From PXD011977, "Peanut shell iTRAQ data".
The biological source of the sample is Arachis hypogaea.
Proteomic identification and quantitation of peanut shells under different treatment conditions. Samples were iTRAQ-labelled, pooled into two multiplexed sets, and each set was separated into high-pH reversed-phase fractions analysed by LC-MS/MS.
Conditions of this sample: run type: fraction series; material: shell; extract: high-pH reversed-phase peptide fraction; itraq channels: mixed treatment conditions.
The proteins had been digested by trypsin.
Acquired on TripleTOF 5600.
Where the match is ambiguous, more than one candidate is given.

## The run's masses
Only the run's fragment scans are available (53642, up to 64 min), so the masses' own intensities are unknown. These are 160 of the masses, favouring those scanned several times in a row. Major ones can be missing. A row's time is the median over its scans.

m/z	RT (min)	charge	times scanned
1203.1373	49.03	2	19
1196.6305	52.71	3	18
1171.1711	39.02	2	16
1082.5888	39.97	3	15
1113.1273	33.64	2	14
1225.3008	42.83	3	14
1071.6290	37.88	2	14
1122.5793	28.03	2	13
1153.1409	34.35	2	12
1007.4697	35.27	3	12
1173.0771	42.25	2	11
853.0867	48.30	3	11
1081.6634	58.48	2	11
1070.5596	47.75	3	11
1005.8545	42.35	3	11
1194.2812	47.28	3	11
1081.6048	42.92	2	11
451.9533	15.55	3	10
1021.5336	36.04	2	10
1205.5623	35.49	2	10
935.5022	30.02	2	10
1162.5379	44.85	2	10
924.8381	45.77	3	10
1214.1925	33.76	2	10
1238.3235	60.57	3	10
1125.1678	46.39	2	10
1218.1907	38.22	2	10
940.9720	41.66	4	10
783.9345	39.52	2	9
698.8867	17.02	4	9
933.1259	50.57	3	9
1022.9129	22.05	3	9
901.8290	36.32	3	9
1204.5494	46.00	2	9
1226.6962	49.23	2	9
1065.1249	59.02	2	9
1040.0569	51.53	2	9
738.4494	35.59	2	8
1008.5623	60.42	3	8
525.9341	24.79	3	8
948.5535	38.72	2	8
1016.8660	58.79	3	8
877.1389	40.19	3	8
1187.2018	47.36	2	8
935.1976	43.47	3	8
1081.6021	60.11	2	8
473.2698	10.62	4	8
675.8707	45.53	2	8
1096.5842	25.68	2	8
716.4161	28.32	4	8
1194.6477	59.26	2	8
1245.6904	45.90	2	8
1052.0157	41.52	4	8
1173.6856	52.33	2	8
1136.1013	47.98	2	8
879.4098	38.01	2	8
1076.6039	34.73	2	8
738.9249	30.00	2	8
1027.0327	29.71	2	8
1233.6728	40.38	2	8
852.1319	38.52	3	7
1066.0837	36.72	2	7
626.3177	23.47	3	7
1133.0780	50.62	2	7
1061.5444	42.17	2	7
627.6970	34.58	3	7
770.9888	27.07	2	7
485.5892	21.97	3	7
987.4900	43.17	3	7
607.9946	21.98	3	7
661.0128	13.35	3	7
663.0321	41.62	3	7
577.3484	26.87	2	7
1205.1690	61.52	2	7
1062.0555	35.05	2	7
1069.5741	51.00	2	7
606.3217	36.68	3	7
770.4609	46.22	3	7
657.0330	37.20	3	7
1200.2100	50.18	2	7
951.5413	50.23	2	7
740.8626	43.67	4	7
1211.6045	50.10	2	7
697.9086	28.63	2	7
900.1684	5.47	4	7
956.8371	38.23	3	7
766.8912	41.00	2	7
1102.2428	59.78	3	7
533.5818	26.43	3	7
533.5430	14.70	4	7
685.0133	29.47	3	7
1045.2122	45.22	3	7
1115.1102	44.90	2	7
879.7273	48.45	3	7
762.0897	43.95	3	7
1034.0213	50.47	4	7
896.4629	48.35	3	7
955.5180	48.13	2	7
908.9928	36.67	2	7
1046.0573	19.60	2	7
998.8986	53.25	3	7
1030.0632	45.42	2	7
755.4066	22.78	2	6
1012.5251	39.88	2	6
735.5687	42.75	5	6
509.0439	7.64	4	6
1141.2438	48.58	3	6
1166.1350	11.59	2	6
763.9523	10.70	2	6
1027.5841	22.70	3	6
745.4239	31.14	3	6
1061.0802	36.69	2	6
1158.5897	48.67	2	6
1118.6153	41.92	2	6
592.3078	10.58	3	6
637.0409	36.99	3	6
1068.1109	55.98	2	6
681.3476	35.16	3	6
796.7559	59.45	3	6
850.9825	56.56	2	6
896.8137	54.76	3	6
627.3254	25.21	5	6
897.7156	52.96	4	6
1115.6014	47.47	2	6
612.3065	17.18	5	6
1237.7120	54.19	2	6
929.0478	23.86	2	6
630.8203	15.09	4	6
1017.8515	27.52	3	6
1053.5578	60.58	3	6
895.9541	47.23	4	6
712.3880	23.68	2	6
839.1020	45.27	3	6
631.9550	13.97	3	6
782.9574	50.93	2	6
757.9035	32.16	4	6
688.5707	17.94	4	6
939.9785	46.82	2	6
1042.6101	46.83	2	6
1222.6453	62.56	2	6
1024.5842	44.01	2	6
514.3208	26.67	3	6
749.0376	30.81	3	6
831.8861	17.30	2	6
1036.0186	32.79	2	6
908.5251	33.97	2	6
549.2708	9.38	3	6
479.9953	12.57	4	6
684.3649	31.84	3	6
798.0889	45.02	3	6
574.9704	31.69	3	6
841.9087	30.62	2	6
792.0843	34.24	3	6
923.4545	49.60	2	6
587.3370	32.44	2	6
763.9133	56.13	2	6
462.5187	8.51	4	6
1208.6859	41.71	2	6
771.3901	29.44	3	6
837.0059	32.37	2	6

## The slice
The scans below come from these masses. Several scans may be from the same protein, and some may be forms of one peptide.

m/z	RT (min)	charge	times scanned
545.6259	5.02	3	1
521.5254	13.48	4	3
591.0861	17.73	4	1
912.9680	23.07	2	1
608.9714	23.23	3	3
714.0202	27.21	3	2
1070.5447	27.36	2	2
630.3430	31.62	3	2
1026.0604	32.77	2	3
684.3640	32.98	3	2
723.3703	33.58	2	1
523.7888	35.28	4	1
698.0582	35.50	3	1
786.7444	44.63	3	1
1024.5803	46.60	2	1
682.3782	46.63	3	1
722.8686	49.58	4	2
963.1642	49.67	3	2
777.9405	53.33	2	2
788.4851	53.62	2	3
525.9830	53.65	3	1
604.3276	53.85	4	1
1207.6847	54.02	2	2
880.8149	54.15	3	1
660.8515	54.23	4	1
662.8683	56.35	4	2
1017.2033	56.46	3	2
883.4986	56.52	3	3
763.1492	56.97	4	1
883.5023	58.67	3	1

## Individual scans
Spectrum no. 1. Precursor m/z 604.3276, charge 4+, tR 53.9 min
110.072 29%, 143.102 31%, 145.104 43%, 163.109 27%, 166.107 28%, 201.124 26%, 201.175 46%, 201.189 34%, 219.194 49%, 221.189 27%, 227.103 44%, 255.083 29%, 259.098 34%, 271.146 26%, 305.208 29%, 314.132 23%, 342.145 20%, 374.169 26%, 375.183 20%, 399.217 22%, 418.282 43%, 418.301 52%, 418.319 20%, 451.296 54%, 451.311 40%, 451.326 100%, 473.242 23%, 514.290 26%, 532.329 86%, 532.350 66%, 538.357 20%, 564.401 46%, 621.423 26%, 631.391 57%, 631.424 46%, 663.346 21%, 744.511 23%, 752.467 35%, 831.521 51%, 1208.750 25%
Peptide matches:
- [+304.2054]-INVLSPEFVETEMGLK[+304.2054] - 90%
Source protein: Enoyl reductase (ER) domain-containing protein (Ahy_B10g103403, A0A444X3N3)
Matched peaks:
451.311,y1
564.401,y2
621.423,y3
752.467,y4
418.301,b1
532.350,b2
831.521,b5
314.132,internal SPE
374.169,internal PEF
473.242,internal PEFV

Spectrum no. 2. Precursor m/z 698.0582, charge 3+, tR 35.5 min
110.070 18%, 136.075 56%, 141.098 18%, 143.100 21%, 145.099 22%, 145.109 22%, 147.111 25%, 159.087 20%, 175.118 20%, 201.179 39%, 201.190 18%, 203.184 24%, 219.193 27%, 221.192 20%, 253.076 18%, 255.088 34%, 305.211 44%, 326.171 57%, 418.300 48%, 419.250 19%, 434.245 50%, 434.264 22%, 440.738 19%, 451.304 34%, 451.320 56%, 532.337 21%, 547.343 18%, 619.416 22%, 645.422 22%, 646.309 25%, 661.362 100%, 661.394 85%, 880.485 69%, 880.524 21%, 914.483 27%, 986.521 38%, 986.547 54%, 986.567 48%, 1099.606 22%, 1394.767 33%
Peptide matches:
- [+304.2054]-ELNPIDIIPGGSMK[+304.2054] - 90%
Source protein: Cupin type-2 domain-containing protein (Ahy_A06g027487, A0A445CNY5)
Matched peaks:
451.320,y1
880.485,y6
440.738,y6²⁺
434.264,b1
547.343,b2
661.394,b3
986.547,b6
326.171,internal PID
305.211,tag ion

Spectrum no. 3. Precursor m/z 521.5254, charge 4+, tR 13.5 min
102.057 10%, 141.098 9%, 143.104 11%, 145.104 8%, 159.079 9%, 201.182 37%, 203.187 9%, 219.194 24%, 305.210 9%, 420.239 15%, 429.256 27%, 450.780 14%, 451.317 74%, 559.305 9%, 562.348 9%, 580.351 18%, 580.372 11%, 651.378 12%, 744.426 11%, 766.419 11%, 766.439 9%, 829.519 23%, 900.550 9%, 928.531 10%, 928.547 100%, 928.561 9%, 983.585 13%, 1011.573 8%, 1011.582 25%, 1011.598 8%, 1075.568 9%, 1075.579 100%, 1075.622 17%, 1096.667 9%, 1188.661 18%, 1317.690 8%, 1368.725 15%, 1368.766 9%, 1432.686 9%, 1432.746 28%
Peptide matches:
- [+304.2054]-DRPALAM[+15.9949]IEDAEK[+304.2054] - 99%
Source protein: Cysteine synthase (Ahy_B04g072149, A0A444ZMJ6)
Matched peaks:
451.317,y1
580.351,y2
766.419,y4
420.239,b1
744.426,b4
429.256,b5²⁺
928.547,b6
1075.579,b7
1188.661,b8
1317.690,b9
1432.746,b10
562.348,y2-H2O
559.305,b2-NH3
1011.582,b7-CH4SO
1368.725,b10-CH4SO
900.550,a6
305.210,tag ion

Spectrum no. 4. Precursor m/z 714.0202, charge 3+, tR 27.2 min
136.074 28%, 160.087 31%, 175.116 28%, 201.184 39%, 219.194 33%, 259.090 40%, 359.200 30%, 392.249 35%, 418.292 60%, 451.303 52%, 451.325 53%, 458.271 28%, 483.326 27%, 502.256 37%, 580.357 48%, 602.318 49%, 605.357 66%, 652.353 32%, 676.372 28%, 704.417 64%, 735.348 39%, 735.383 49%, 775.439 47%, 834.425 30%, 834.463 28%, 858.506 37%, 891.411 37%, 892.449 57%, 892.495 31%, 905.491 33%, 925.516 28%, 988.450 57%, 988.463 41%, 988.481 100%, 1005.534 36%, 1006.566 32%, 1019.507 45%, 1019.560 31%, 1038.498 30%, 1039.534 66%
Peptide matches:
- [+304.2054]-IEESEFLPSSN[+0.9840]GELQR - 95%
Source protein: MHD1 domain-containing protein (Ahy_B08g089972, A0A444XZA6)
Matched peaks:
175.116,y1
602.318,y5
891.411,y8
988.463,y9
418.292,b1
676.372,b3
892.449,b5
1039.534,b6

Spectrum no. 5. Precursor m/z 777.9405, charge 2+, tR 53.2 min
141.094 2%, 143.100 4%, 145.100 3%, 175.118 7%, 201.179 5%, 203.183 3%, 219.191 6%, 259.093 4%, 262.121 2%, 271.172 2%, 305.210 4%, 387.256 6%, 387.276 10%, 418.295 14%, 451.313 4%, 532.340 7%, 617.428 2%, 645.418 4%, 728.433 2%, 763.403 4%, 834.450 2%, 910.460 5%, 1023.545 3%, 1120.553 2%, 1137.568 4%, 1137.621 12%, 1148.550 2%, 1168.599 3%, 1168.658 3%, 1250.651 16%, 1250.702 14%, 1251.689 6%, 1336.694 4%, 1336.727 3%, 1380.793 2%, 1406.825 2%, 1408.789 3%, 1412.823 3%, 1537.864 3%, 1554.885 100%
Peptide matches:
- [+304.2054]-LNLFNFDVIR - 99%
Source protein: Inositol-tetrakisphosphate 1-kinase (ITPK1, A0A0U3DVB5)
Matched peaks:
175.118,y1
387.276,y3
763.403,y6
910.460,y7
1023.545,y8
1137.621,y9
418.295,b1
532.340,b2
645.418,b3
1380.793,b9
271.172,y2-NH3
1120.553,y9-NH3
1250.651,b8-NH3
617.428,a3
1554.885,prec
305.210,tag ion

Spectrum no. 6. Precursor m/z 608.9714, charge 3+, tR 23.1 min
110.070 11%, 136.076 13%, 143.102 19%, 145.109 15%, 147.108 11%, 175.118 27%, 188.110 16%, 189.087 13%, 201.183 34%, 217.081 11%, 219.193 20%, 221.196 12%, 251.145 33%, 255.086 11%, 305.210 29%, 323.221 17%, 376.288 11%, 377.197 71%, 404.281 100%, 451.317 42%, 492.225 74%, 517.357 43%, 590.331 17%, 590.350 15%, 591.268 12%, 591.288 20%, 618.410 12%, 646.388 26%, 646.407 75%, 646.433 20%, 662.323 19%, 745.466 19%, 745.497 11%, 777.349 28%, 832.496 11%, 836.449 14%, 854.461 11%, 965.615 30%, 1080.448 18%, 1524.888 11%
Peptide matches:
- [+304.2054]-VLEVSSEDAVN[+0.9840]MAR - 99%
Source protein: Cysteine synthase (Ahy_B04g072149, A0A444ZMJ6)
Matched peaks:
175.118,y1
377.197,y3
492.225,y4
591.288,y5
662.323,y6
777.349,y7
1080.448,y10
404.281,b1
517.357,b2
646.407,b3
745.466,b4
832.496,b5
376.288,a1
618.410,a3
189.087,internal SE-CO
217.081,internal SE
305.210,tag ion

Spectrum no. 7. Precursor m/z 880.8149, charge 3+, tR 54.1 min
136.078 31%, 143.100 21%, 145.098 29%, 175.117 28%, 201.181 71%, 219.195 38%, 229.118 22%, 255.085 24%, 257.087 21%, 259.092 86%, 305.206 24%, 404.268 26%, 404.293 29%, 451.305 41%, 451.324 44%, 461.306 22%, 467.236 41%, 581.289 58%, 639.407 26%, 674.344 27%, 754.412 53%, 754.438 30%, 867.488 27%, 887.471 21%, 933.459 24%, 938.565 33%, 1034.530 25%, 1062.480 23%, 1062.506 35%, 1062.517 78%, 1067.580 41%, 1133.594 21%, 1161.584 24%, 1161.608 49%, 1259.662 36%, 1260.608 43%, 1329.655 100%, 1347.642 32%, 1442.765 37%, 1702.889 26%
Peptide matches:
- [+304.2054]-RPEMDEVVSLLEAIDTSK[+304.2054] - 99%
Source protein: non-specific serine/threonine protein kinase (Ahy_B05g076096, A0A444Z2L7)
Matched peaks:
451.324,y1
639.407,y3
754.412,y4
867.488,y5
938.565,y6
1067.580,y7
461.306,b1
933.459,b5
467.236,b5²⁺
1062.517,b6
1161.584,b7
581.289,b7²⁺
674.344,b9²⁺
1702.889,b12
887.471,b13²⁺
1329.655,b9-H2O
1442.765,b10-H2O
1133.594,a7
229.118,internal EV

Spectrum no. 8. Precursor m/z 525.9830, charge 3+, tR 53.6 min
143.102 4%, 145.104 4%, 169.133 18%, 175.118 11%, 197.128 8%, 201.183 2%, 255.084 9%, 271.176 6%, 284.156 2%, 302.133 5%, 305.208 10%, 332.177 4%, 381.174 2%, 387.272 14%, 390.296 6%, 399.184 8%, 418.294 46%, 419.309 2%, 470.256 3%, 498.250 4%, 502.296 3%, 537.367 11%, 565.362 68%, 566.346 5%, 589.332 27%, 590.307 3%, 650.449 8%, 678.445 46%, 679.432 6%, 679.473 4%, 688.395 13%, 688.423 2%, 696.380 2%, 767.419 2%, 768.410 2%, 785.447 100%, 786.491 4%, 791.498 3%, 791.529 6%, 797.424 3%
Peptide matches:
- [+304.2054]-IFLIPVSDVIR - 99%
Source protein: Nitrogen regulatory protein P-II (Ahy_B06g080742, A0A444YIU5)
Matched peaks:
175.118,y1
387.272,y3
502.296,y4
589.332,y5
688.395,y6
785.447,y7
418.294,b1
565.362,b2
678.445,b3
791.529,b4
271.176,y2-NH3
390.296,a1
537.367,a2
650.449,a3
169.133,internal PV-CO
197.128,internal PV
302.133,internal VSD
399.184,internal PVSD
498.250,internal PVSDV
305.208,tag ion

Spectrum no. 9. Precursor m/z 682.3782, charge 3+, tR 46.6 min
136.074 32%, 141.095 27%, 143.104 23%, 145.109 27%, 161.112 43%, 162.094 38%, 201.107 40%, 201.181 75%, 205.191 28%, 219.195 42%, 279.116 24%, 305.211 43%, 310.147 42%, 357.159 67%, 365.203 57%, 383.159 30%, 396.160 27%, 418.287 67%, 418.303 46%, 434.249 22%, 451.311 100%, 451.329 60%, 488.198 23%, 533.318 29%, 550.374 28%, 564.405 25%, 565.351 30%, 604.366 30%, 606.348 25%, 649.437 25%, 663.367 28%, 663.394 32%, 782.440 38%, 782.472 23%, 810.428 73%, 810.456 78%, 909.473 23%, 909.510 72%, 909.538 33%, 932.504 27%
Peptide matches:
- [+304.2054]-LMGGFVPMQMVVK[+304.2054] - 90%
Source protein: Enoyl reductase (ER) domain-containing protein (Ahy_B10g103403, A0A444X3N3)
Matched peaks:
451.311,y1
550.374,y2
649.437,y3
418.303,b1
606.348,b3
663.367,b4
810.456,b5
909.510,b6
357.159,internal PMQ
488.198,internal PMQM
305.211,tag ion

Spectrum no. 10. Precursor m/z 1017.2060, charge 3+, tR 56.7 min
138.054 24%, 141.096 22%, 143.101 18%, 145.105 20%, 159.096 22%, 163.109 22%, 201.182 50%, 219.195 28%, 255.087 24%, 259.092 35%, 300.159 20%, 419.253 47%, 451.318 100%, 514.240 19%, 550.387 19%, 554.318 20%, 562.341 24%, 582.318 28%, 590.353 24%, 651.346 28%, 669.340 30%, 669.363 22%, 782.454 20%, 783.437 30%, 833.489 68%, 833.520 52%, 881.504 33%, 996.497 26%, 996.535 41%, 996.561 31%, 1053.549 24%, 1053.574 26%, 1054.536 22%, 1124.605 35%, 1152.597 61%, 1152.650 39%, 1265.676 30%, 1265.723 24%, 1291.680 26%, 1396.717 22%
Peptide matches:
- [+304.2054]-NYSLVDGVIMNTFTDLEPDAVK[+304.2054] - 99%
Source protein: Glycosyltransferase (Ahy_A02g009525, A0A445EHA2)
Matched peaks:
451.318,y1
550.387,y2
833.489,y5
1291.680,y9
419.253,b1
582.318,b2
669.340,b3
881.504,b5
996.535,b6
1053.549,b7
1152.597,b8
1265.723,b9
1396.717,b10
651.346,b3-H2O
554.318,a2

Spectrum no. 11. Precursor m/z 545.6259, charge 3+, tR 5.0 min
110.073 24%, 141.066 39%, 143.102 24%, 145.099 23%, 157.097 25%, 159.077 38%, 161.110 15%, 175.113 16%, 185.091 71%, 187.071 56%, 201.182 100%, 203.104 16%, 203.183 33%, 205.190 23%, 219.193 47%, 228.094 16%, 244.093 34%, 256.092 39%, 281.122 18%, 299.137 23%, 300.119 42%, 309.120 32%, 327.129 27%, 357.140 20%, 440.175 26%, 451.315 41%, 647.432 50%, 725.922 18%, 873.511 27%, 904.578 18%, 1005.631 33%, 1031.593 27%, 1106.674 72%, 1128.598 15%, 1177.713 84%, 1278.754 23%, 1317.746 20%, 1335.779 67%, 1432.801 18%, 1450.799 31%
Peptide matches:
- [+42.0106]-AADGTATTTRPVK[+304.2054] - 99%
Source protein: Cupin type-2 domain-containing protein (Ahy_A06g027487, A0A445CNY5)
Matched peaks:
451.315,y1
647.432,y3
904.578,y5
1005.631,y6
1106.674,y7
1177.713,y8
1278.754,y9
1335.779,y10
1450.799,y11
725.922,y11²⁺
185.091,b2
300.119,b3
357.140,b4
1317.746,y10-H2O
1432.801,y11-H2O
440.175,b5-H2O
157.097,a2
141.066,internal GT-H2O
159.077,internal GT
187.071,internal AD
244.093,internal ADG

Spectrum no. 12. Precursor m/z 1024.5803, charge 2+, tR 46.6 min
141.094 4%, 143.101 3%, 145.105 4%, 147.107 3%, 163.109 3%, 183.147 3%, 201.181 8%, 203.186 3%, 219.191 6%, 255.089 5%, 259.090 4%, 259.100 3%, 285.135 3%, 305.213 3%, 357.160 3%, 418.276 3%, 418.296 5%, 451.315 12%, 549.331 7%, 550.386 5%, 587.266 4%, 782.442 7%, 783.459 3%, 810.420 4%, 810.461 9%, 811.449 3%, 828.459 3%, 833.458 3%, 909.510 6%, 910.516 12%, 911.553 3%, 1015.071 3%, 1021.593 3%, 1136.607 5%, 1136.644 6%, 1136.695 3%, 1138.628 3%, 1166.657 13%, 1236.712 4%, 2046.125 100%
Peptide matches:
- [+304.2054]-LMGGFVPMQMVVK[+304.2054] as its M+3 isotope - 99%
Source protein: Enoyl reductase (ER) domain-containing protein (Ahy_B10g103403, A0A444X3N3)
Matched peaks:
451.315,y1
550.386,y2
1136.644,y7
418.296,b1
549.331,b2
810.461,b5
909.510,b6
305.213,tag ion
910.516,b6 M+1

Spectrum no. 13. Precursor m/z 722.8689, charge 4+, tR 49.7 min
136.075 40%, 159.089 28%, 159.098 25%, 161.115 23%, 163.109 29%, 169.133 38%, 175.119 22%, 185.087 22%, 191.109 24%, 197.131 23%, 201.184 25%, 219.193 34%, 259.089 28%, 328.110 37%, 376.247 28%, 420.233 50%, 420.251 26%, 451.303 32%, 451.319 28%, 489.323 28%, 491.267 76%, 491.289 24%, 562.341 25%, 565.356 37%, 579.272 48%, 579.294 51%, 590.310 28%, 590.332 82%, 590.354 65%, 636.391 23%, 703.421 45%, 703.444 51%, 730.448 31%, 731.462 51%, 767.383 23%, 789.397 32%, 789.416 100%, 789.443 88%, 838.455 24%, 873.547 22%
Peptide matches:
- [+304.2054]-DAVILGSTNPDDWPVVDPLPSYGR as its M+1 isotope - 65%
- [+304.2054]-DAVILGSTN[+0.9840]PDDWPVVDPLPSYGR - 25%
Source protein: Pectate lyase superfamily protein domain-containing protein (Ahy_B06g080799, A0A444YJ72)
Matched peaks, taking the likeliest candidate:
175.119,y1
579.294,y5
789.416,y7
420.233,b1
491.267,b2
590.354,b3
703.421,b4
873.547,b6
562.341,a3
328.110,internal PDD
136.075,Imm-Y
159.089,Imm-W

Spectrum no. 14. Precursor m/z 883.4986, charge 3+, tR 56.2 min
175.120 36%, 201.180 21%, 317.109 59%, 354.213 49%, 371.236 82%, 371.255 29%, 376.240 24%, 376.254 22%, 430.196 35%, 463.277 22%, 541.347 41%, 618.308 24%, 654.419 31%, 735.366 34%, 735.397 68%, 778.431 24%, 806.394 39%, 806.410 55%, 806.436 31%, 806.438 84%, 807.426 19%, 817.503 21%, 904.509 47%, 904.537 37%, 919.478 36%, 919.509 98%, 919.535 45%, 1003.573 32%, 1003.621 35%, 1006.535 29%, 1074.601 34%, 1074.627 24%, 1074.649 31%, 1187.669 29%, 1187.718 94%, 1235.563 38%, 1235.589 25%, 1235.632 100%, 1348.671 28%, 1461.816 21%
Peptide matches:
- [+304.2054]-ASSGQAISGGDLIIAVSYLGIPVR - 99%
Source protein: MD-2-related lipid-recognition domain-containing protein (Ahy_A03g015757, A0A445E1E3)
Matched peaks:
175.120,y1
371.236,y3
541.347,y5
654.419,y6
817.503,y7
904.537,y8
1074.627,y10
1187.718,y11
376.254,b1
463.277,b2
735.397,b5
806.436,b6
919.509,b7
1006.535,b8
1235.632,b11
354.213,y3-NH3
317.109,internal SGGD

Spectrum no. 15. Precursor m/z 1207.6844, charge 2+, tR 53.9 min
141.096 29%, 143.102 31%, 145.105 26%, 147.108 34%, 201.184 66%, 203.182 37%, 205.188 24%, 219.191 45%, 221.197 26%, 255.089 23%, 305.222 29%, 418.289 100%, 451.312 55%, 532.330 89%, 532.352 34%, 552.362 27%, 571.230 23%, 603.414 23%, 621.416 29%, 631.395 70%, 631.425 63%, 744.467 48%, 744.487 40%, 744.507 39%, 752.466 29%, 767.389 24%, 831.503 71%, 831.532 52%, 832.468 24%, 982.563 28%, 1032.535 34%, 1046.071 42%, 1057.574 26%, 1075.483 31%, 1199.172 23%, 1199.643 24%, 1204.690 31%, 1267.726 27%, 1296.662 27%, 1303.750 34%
Same neutral mass as scan 1, in a different charge state and at about the same time. The peaks in common include scan 1's b5, y1, y3 and y4.
Peptide matches:
- [+304.2054]-INVLSPEFVETEMGLK[+304.2054] - 99%
Source protein: Enoyl reductase (ER) domain-containing protein (Ahy_B10g103403, A0A444X3N3)
Matched peaks:
451.312,y1
621.416,y3
752.466,y4
982.563,y6
418.289,b1
532.330,b2
631.395,b3
744.487,b4
831.532,b5
1204.690,b8
1303.750,b9
603.414,a3
1199.172,prec-NH3²⁺

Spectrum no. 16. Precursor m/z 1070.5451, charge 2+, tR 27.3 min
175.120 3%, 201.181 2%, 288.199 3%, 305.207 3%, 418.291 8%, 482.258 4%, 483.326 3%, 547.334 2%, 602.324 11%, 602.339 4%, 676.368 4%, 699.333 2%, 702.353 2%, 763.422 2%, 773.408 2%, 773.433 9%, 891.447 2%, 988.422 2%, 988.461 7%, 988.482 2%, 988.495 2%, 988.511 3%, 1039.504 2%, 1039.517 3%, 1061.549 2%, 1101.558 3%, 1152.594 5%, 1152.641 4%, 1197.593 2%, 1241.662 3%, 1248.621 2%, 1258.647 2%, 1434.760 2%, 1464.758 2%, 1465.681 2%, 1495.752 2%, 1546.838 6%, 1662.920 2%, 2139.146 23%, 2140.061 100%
The same neutral mass as scan 4, at another charge and at about the same time. The peaks in common include that scan's b1, b6, y1, y5 and y9.
Peptide matches:
- [+304.2054]-IEESEFLPSSN[+0.9840]GELQR - 90%
Source protein: MHD1 domain-containing protein (Ahy_B08g089972, A0A444XZA6)
Matched peaks:
175.120,y1
602.324,y5
988.461,y9
1101.558,y10
1248.621,y11
418.291,b1
547.334,b2
763.422,b4
1039.517,b6
1152.594,b7
699.333,y6-H2O
1061.549,prec-H2O²⁺
2140.061,prec

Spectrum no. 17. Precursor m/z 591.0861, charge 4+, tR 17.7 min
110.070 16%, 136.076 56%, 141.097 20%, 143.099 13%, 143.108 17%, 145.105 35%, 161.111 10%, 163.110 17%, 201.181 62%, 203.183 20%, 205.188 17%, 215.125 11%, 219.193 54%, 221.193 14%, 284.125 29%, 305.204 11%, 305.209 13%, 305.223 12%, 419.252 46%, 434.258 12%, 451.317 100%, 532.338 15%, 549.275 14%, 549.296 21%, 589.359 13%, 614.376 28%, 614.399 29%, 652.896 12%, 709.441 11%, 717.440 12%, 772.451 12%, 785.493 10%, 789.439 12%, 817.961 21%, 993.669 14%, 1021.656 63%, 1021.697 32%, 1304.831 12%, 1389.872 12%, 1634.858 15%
Peptide matches:
- [+304.2054]-NIGK[+304.2054]PEGIC[+57.0215]GLYK[+304.2054] - 99%
Source protein: Uncharacterized protein (Ahy_A08g037784, A0A445BRT0)
Matched peaks:
451.317,y1
614.376,y2
419.252,b1
532.338,b2
589.359,b3
1021.656,b4
652.896,b7²⁺
709.441,b8²⁺
789.439,b9²⁺
817.961,b10²⁺
549.296,y7-NH3²⁺
993.669,a4
284.125,internal PEG
136.076,Imm-Y
305.209,tag ion

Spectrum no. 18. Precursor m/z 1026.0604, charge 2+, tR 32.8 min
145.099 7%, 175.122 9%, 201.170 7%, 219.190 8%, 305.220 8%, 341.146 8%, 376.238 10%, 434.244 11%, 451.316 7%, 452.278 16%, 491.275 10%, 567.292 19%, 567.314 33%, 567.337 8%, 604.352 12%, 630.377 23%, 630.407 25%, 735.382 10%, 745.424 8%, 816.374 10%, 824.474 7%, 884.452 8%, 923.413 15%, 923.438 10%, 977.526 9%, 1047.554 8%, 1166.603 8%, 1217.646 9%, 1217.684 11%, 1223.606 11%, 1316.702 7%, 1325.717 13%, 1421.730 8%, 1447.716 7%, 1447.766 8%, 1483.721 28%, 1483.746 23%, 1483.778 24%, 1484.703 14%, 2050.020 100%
Peptide matches:
- [+304.2054]-EGLMVGISSGAN[+0.9840]TVAALR - 90%
Source protein: Cysteine synthase (Ahy_B04g072149, A0A444ZMJ6)
Matched peaks:
175.122,y1
745.424,y7
1047.554,y11
1217.646,y13
1316.702,y14
1447.766,y15
491.275,b2
604.352,b3
1421.730,b12

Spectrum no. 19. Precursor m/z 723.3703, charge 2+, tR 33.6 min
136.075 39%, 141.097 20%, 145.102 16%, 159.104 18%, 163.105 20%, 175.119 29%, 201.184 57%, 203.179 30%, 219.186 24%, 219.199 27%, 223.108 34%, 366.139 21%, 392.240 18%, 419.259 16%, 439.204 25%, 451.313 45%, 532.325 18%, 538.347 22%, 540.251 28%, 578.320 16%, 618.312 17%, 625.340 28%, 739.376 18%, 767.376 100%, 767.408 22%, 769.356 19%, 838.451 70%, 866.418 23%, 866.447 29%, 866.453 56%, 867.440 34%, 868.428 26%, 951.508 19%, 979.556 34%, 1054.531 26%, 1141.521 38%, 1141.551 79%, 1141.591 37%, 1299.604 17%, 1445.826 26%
Peptide matches:
- [+304.2054]-SWVQSMFTR - 60%
Source protein: UDENN domain-containing protein (Ahy_B03g065924, A0A445A2X0), if the peptide is right
Matched peaks:
175.119,y1
769.356,y6
868.428,y7
1054.531,y8
392.240,b1
578.320,b2

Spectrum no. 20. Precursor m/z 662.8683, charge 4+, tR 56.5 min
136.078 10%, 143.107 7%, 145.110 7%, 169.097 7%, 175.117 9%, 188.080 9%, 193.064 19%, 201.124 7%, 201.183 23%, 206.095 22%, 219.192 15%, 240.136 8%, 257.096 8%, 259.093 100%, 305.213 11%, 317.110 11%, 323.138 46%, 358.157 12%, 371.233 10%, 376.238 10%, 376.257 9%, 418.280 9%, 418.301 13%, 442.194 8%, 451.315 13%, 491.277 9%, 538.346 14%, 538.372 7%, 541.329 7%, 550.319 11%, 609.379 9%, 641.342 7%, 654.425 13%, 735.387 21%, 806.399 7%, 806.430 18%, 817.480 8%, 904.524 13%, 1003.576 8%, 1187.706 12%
The same neutral mass as scan 14, at another charge and at about the same time. The peaks in common include that scan's b5, b6, y1, y3, y6, y8 and y11.
Peptide matches:
- [+304.2054]-ASSGQAISGGDLIIAVSYLGIPVR - 90%
Source protein: MD-2-related lipid-recognition domain-containing protein (Ahy_A03g015757, A0A445E1E3)
Matched peaks:
175.117,y1
371.233,y3
654.425,y6
817.480,y7
904.524,y8
1003.576,y9
1187.706,y11
550.319,b3
735.387,b5
806.430,b6
136.078,Imm-Y

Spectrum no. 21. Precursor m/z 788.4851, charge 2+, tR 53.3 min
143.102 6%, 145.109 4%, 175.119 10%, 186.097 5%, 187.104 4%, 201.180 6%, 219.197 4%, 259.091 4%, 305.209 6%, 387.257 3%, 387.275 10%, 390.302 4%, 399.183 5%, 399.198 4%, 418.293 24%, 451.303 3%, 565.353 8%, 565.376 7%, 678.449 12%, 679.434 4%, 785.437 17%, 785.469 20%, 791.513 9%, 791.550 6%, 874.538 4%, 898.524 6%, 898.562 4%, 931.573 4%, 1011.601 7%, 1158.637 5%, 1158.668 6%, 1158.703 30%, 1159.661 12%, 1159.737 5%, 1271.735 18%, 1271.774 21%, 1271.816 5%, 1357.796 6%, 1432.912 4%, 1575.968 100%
The same neutral mass as scan 8, at another charge and at about the same time. Shared peaks include scan 8's b1, b2, b3, y1, y3 and y7.
Peptide matches:
- [+304.2054]-IFLIPVSDVIR - 99%
Source protein: Nitrogen regulatory protein P-II (Ahy_B06g080742, A0A444YIU5)
Matched peaks:
175.119,y1
387.275,y3
785.437,y7
898.524,y8
1011.601,y9
1158.703,y10
418.293,b1
565.376,b2
678.449,b3
390.302,a1
1575.968,prec

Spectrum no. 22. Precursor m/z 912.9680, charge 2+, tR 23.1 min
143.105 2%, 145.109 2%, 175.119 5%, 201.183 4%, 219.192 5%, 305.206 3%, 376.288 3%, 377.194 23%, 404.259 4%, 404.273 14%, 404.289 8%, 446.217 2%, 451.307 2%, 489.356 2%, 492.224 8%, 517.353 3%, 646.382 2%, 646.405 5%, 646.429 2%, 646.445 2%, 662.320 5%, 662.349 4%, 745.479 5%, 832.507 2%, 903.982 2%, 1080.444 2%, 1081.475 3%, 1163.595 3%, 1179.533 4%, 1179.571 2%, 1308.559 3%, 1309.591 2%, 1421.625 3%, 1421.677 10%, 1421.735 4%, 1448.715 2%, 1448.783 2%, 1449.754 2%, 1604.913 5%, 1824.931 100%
The same neutral mass as scan 6, at another charge and at about the same time. Recurring here: that scan's b3, b4, b5, y1, y3, y4, y6 and y10.
Peptide matches:
- [+304.2054]-VLEVSSEDAVN[+0.9840]MAR - 99%
Source protein: Cysteine synthase (Ahy_B04g072149, A0A444ZMJ6)
Matched peaks:
175.119,y1
377.194,y3
492.224,y4
662.320,y6
1080.444,y10
1179.533,y11
1308.559,y12
1421.677,y13
404.273,b1
646.405,b3
745.479,b4
832.507,b5
1163.595,b8
1448.715,b11
376.288,a1
1824.931,prec

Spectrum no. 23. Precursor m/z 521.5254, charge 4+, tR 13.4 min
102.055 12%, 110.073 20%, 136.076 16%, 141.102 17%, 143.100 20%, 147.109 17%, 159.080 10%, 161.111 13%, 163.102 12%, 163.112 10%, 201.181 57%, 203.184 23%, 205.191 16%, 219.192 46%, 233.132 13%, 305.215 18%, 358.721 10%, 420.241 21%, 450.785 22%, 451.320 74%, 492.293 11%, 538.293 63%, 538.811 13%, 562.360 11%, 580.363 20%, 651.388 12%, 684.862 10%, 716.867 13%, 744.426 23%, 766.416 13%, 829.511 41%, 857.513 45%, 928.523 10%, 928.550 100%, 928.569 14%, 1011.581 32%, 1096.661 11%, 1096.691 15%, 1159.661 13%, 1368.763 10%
The same precursor as scan 3 and at about the same time. The peaks in common include that scan's b1, b4, b6, y1, y2 and y4.
Peptide matches:
- [+304.2054]-DRPALAM[+15.9949]IEDAEK[+304.2054] - 99%
Source protein: Cysteine synthase (Ahy_B04g072149, A0A444ZMJ6)
Matched peaks:
451.320,y1
580.363,y2
651.388,y3
766.416,y4
420.241,b1
744.426,b4
857.513,b5
928.550,b6
538.293,b7²⁺
716.867,b10²⁺
562.360,y2-H2O
1011.581,b7-CH4SO
829.511,a5
102.055,Imm-E

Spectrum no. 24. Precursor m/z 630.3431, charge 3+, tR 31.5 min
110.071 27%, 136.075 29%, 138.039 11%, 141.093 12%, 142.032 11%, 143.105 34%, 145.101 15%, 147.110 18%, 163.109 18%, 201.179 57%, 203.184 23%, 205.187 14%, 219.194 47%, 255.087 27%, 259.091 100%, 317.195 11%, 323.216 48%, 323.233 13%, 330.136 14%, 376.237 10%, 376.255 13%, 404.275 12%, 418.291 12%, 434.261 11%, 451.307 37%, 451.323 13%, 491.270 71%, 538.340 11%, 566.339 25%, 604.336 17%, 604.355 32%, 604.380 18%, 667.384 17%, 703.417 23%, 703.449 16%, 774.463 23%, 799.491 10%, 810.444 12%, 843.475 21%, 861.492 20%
Peptide matches:
- [+304.2054]-ADLVASLTM[+15.9949]TDK[+304.2054] - 99%
Source protein: Mitochondrial outer membrane protein porin (Ahy_A10g047731, A0A445B3G3)
Matched peaks:
451.323,y1
566.339,y2
667.384,y3
376.255,b1
491.270,b2
604.355,b3
703.417,b4
774.463,b5
861.492,b6
843.475,b6-H2O

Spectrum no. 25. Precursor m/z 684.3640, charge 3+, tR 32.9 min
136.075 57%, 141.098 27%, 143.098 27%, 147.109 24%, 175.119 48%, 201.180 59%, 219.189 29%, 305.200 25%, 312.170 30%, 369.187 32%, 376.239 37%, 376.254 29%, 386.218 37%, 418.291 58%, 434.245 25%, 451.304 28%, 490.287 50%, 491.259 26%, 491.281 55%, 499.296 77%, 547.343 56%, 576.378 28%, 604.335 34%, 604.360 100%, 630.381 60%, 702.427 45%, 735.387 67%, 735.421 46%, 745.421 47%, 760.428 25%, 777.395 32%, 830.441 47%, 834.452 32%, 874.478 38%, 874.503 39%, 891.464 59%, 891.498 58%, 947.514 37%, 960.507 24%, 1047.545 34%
The same neutral mass as scan 18, at another charge and at about the same time. Recurring here: scan 18's b2, b3, y1, y7 and y11.
Peptide matches:
- [+304.2054]-EGLMVGISSGAN[+0.9840]TVAALR - 80%
Source protein: Cysteine synthase (Ahy_B04g072149, A0A444ZMJ6), if the peptide is right
Matched peaks:
175.119,y1
630.381,y6
745.421,y7
960.507,y10
1047.545,y11
491.281,b2
604.360,b3
735.387,b4
891.498,b6

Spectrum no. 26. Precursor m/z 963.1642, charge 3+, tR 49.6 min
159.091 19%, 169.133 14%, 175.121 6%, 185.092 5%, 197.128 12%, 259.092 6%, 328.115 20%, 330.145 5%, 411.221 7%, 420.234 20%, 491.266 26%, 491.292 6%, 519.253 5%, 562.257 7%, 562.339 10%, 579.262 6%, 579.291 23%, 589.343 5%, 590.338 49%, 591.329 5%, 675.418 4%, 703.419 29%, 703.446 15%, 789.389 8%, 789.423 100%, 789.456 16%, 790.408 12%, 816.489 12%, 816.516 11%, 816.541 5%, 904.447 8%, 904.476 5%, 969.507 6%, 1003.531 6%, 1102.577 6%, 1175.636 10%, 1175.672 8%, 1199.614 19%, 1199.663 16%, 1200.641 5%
Peptide matches:
- [+304.2054]-DAVILGSTNPDDWPVVDPLPSYGR - 99%
Source protein: Pectate lyase superfamily protein domain-containing protein (Ahy_B06g080799, A0A444YJ72)
Matched peaks:
175.121,y1
579.291,y5
789.423,y7
904.447,y8
1003.531,y9
1102.577,y10
1199.663,y11
420.234,b1
590.338,b3
703.419,b4
816.516,b5
1175.672,b9
562.257,y5-NH3
591.329,y11-H2O²⁺
562.339,a3
169.133,internal PV-CO
185.092,internal PS
197.128,internal PV
328.115,internal PDD
411.221,internal PVVD
159.091,Imm-W

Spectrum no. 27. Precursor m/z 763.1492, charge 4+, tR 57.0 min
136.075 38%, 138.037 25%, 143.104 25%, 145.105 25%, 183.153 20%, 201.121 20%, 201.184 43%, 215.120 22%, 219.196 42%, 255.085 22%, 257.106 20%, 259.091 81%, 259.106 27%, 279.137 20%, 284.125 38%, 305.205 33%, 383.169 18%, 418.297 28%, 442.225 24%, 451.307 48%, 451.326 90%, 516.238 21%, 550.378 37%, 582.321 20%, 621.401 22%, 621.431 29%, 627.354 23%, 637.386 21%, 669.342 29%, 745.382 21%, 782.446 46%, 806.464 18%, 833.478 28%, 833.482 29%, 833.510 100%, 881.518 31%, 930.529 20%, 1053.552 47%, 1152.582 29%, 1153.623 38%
The same neutral mass as scan 10, at another charge and at about the same time. Shared peaks include scan 10's b2, b3, b5, b7, y1 and y2.
Peptide matches:
- [+304.2054]-NYSLVDGVIMNTFTDLEPDAVK[+304.2054] - 90%
Source protein: Glycosyltransferase (Ahy_A02g009525, A0A445EHA2)
Matched peaks:
451.326,y1
550.378,y2
621.431,y3
833.510,y5
582.321,b2
669.342,b3
782.446,b4
881.518,b5
1053.552,b7
284.125,internal PDA
136.075,Imm-Y

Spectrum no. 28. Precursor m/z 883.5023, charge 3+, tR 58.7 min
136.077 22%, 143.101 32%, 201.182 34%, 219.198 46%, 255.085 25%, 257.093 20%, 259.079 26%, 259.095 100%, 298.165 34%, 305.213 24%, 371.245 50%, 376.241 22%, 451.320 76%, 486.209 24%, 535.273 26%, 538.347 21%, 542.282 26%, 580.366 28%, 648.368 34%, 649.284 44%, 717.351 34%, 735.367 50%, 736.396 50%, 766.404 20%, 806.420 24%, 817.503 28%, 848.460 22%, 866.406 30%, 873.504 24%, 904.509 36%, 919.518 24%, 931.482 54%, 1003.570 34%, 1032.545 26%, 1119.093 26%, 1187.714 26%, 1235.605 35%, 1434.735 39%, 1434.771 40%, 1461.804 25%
The same precursor as scan 14, but 2 min later. The peaks in common include scan 14's b6, b7, b11, y3, y7 and y11.
Peptide matches:
- [+304.2054]-ASSGQAISGGDLIIAVSYLGIPVR - 90%
Source protein: MD-2-related lipid-recognition domain-containing protein (Ahy_A03g015757, A0A445E1E3)
Matched peaks:
371.245,y3
817.503,y7
904.509,y8
1187.714,y11
806.420,b6
919.518,b7
1235.605,b11
1461.804,b13
136.077,Imm-Y
305.213,tag ion

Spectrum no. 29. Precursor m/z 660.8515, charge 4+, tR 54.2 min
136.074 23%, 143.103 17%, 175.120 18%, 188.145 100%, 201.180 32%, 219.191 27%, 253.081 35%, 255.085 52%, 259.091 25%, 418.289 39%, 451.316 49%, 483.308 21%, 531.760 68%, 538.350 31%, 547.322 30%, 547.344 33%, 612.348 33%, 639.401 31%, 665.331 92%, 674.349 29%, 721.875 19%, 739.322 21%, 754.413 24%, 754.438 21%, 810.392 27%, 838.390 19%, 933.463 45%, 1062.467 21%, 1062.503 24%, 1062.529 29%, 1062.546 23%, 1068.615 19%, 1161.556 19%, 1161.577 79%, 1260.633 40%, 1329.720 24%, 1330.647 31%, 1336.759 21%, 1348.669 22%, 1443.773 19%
Same neutral mass as scan 7, in a different charge state and at about the same time. Shared peaks include scan 7's b5, b6, b7, b9²⁺, y1, y3 and y4.
Peptide matches:
- [+304.2054]-RPEMDEVVSLLEAIDTSK[+304.2054] - 99%
Source protein: non-specific serine/threonine protein kinase (Ahy_B05g076096, A0A444Z2L7)
Matched peaks:
451.316,y1
538.350,y2
639.401,y3
754.413,y4
933.463,b5
1062.529,b6
531.760,b6²⁺
1161.577,b7
1260.633,b8
674.349,b9²⁺
1330.647,b9-NH3
665.331,b9-H2O²⁺
1443.773,b10-NH3
721.875,b10-H2O²⁺

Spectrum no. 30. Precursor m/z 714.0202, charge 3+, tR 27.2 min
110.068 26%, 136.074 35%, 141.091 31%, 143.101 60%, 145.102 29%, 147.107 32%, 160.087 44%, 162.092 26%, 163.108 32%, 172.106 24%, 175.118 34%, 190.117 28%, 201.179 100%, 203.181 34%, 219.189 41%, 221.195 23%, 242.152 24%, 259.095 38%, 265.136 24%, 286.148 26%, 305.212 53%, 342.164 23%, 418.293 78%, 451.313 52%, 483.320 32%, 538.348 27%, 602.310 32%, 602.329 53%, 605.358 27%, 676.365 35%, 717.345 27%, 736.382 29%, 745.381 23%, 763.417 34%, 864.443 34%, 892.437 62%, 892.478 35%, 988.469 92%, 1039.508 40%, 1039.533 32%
The same precursor as scan 4 and at about the same time. Shared peaks include scan 4's b1, b6, y1, y5 and y9.
Peptide matches:
- [+304.2054]-IEESEFLPSSN[+0.9840]GELQR - 80%
Source protein: MHD1 domain-containing protein (Ahy_B08g089972, A0A444XZA6), if the peptide is right
Matched peaks:
175.118,y1
602.329,y5
717.345,y6
988.469,y9
418.293,b1
763.417,b4
1039.533,b6
286.148,y2-NH3
305.212,tag ion

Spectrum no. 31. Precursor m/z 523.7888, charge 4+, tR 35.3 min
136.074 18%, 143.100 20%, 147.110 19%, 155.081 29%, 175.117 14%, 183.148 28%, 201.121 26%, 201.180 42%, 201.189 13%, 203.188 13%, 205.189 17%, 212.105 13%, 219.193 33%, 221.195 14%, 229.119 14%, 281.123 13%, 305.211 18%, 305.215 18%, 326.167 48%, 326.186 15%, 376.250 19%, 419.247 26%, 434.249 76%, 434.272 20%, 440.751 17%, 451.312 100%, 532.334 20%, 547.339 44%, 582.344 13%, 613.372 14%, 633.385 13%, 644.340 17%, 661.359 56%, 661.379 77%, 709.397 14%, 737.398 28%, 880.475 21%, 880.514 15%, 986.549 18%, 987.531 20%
Same neutral mass as scan 2, at another charge and at about the same time. Recurring here: that scan's b2, b3, b6, y1 and y6.
Peptide matches:
- [+304.2054]-ELNPIDIIPGGSMK[+304.2054] - 90%
Source protein: Cupin type-2 domain-containing protein (Ahy_A06g027487, A0A445CNY5)
Matched peaks:
451.312,y1
880.475,y6
440.751,y6²⁺
434.249,b1
547.339,b2
661.379,b3
986.549,b6
709.397,y4-NH3
633.385,a3
326.167,internal PID
305.211,tag ion

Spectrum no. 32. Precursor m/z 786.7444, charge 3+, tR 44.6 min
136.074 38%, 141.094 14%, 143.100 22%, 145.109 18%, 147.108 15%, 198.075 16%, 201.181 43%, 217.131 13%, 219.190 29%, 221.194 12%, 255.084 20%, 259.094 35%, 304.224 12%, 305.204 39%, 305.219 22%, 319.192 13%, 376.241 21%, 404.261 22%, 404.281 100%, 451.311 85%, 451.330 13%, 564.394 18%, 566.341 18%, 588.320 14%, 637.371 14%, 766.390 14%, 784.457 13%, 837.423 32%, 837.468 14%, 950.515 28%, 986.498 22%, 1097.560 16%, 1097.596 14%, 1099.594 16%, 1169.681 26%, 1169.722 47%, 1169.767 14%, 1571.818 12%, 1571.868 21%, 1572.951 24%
Peptide matches:
- [+304.2054]-AFQN[+0.9840]AIFYLNSFADK[+304.2054] - 90%
- [+304.2054]-AFQ[+0.9840]NAIFYLNSFADK[+304.2054] - 5%
Source protein: Pectate lyase superfamily protein domain-containing protein (Ahy_B06g080799, A0A444YJ72)
Matched peaks, taking the likeliest candidate:
451.311,y1
566.341,y2
637.371,y3
319.192,y3²⁺
784.457,y4
376.241,b1
766.390,b4
837.423,b5
950.515,b6
1097.596,b7
136.074,Imm-Y

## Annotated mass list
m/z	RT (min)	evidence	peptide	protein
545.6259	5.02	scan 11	[+42.0106]-AADGTATTTRPVK[+304.2054]	Cupin type-2 domain-containing protein (A0A445CNY5)
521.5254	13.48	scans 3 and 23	[+304.2054]-DRPALAM[+15.9949]IEDAEK[+304.2054]	Cysteine synthase (A0A444ZMJ6)
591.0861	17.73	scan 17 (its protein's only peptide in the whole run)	[+304.2054]-NIGK[+304.2054]PEGIC[+57.0215]GLYK[+304.2054]	Uncharacterized protein (A0A445BRT0) (rests on one peptide)
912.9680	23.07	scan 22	[+304.2054]-VLEVSSEDAVN[+0.9840]MAR	Cysteine synthase (A0A444ZMJ6)
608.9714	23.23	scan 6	[+304.2054]-VLEVSSEDAVN[+0.9840]MAR	Cysteine synthase (A0A444ZMJ6)
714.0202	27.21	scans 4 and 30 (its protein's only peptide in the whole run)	[+304.2054]-IEESEFLPSSN[+0.9840]GELQR	MHD1 domain-containing protein (A0A444XZA6) (rests on one peptide)
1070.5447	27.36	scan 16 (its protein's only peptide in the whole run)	[+304.2054]-IEESEFLPSSN[+0.9840]GELQR	MHD1 domain-containing protein (A0A444XZA6) (rests on one peptide)
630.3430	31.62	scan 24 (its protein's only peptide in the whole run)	[+304.2054]-ADLVASLTM[+15.9949]TDK[+304.2054]	Mitochondrial outer membrane protein porin (A0A445B3G3) (rests on one peptide)
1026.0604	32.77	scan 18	[+304.2054]-EGLMVGISSGAN[+0.9840]TVAALR	Cysteine synthase (A0A444ZMJ6)
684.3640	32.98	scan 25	[+304.2054]-EGLMVGISSGAN[+0.9840]TVAALR (uncertain)	Cysteine synthase (A0A444ZMJ6), if the peptide is right
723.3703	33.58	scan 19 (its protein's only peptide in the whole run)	[+304.2054]-SWVQSMFTR (uncertain)	UDENN domain-containing protein (A0A445A2X0), if the peptide is right (rests on one peptide)
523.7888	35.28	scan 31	[+304.2054]-ELNPIDIIPGGSMK[+304.2054]	Cupin type-2 domain-containing protein (A0A445CNY5)
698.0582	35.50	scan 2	[+304.2054]-ELNPIDIIPGGSMK[+304.2054]	Cupin type-2 domain-containing protein (A0A445CNY5)
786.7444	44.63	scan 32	[+304.2054]-AFQN[+0.9840]AIFYLNSFADK[+304.2054] (site uncertain)	Pectate lyase superfamily protein domain-containing protein (A0A444YJ72)
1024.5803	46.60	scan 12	[+304.2054]-LMGGFVPMQMVVK[+304.2054] as its M+3 isotope	Enoyl reductase (ER) domain-containing protein (A0A444X3N3)
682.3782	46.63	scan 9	[+304.2054]-LMGGFVPMQMVVK[+304.2054]	Enoyl reductase (ER) domain-containing protein (A0A444X3N3)
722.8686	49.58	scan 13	[+304.2054]-DAVILGSTNPDDWPVVDPLPSYGR as its M+1 isotope (uncertain)	Pectate lyase superfamily protein domain-containing protein (A0A444YJ72)
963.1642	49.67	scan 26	[+304.2054]-DAVILGSTNPDDWPVVDPLPSYGR	Pectate lyase superfamily protein domain-containing protein (A0A444YJ72)
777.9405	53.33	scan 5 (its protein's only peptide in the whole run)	[+304.2054]-LNLFNFDVIR	ITPK1 (rests on one peptide)
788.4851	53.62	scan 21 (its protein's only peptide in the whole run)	[+304.2054]-IFLIPVSDVIR	Nitrogen regulatory protein P-II (A0A444YIU5) (rests on one peptide)
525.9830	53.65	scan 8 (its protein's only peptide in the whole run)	[+304.2054]-IFLIPVSDVIR	Nitrogen regulatory protein P-II (A0A444YIU5) (rests on one peptide)
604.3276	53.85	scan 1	[+304.2054]-INVLSPEFVETEMGLK[+304.2054]	Enoyl reductase (ER) domain-containing protein (A0A444X3N3)
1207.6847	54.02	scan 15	[+304.2054]-INVLSPEFVETEMGLK[+304.2054]	Enoyl reductase (ER) domain-containing protein (A0A444X3N3)
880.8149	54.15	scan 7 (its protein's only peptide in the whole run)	[+304.2054]-RPEMDEVVSLLEAIDTSK[+304.2054]	non-specific serine/threonine protein kinase (A0A444Z2L7) (rests on one peptide)
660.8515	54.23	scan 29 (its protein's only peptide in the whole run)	[+304.2054]-RPEMDEVVSLLEAIDTSK[+304.2054]	non-specific serine/threonine protein kinase (A0A444Z2L7) (rests on one peptide)
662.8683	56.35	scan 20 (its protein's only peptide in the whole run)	[+304.2054]-ASSGQAISGGDLIIAVSYLGIPVR	MD-2-related lipid-recognition domain-containing protein (A0A445E1E3) (rests on one peptide)
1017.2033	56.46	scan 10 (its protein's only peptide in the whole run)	[+304.2054]-NYSLVDGVIMNTFTDLEPDAVK[+304.2054]	Glycosyltransferase (A0A445EHA2) (rests on one peptide)
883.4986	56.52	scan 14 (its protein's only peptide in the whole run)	[+304.2054]-ASSGQAISGGDLIIAVSYLGIPVR	MD-2-related lipid-recognition domain-containing protein (A0A445E1E3) (rests on one peptide)
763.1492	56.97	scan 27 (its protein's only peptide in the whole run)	[+304.2054]-NYSLVDGVIMNTFTDLEPDAVK[+304.2054]	Glycosyltransferase (A0A445EHA2) (rests on one peptide)
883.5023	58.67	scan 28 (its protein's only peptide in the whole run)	[+304.2054]-ASSGQAISGGDLIIAVSYLGIPVR	MD-2-related lipid-recognition domain-containing protein (A0A445E1E3) (rests on one peptide)

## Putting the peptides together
- Scans 1, 9, 12 and 15: 2 peptides of Enoyl reductase (ER) domain-containing protein (Ahy_B10g103403, A0A444X3N3). These scans cover residues 227-242 and 250-262 of its 668 residues.
- Scans 2, 11 and 31: 2 peptides of Cupin type-2 domain-containing protein (Ahy_A06g027487, A0A445CNY5). These scans cover residues 2-14 and 190-203 of its 306 residues.
- Scans 3, 6, 18, 22 and 23: 3 peptides of Cysteine synthase (Ahy_B04g072149, A0A444ZMJ6). These scans cover residues 102-114, 302-315 and 321-338 of its 383 residues. Scan 25 may belong here too.
- Scans 13, 26 and 32: 2 peptides of Pectate lyase superfamily protein domain-containing protein (Ahy_B06g080799, A0A444YJ72). These scans cover residues 152-166 and 196-219 of its 560 residues.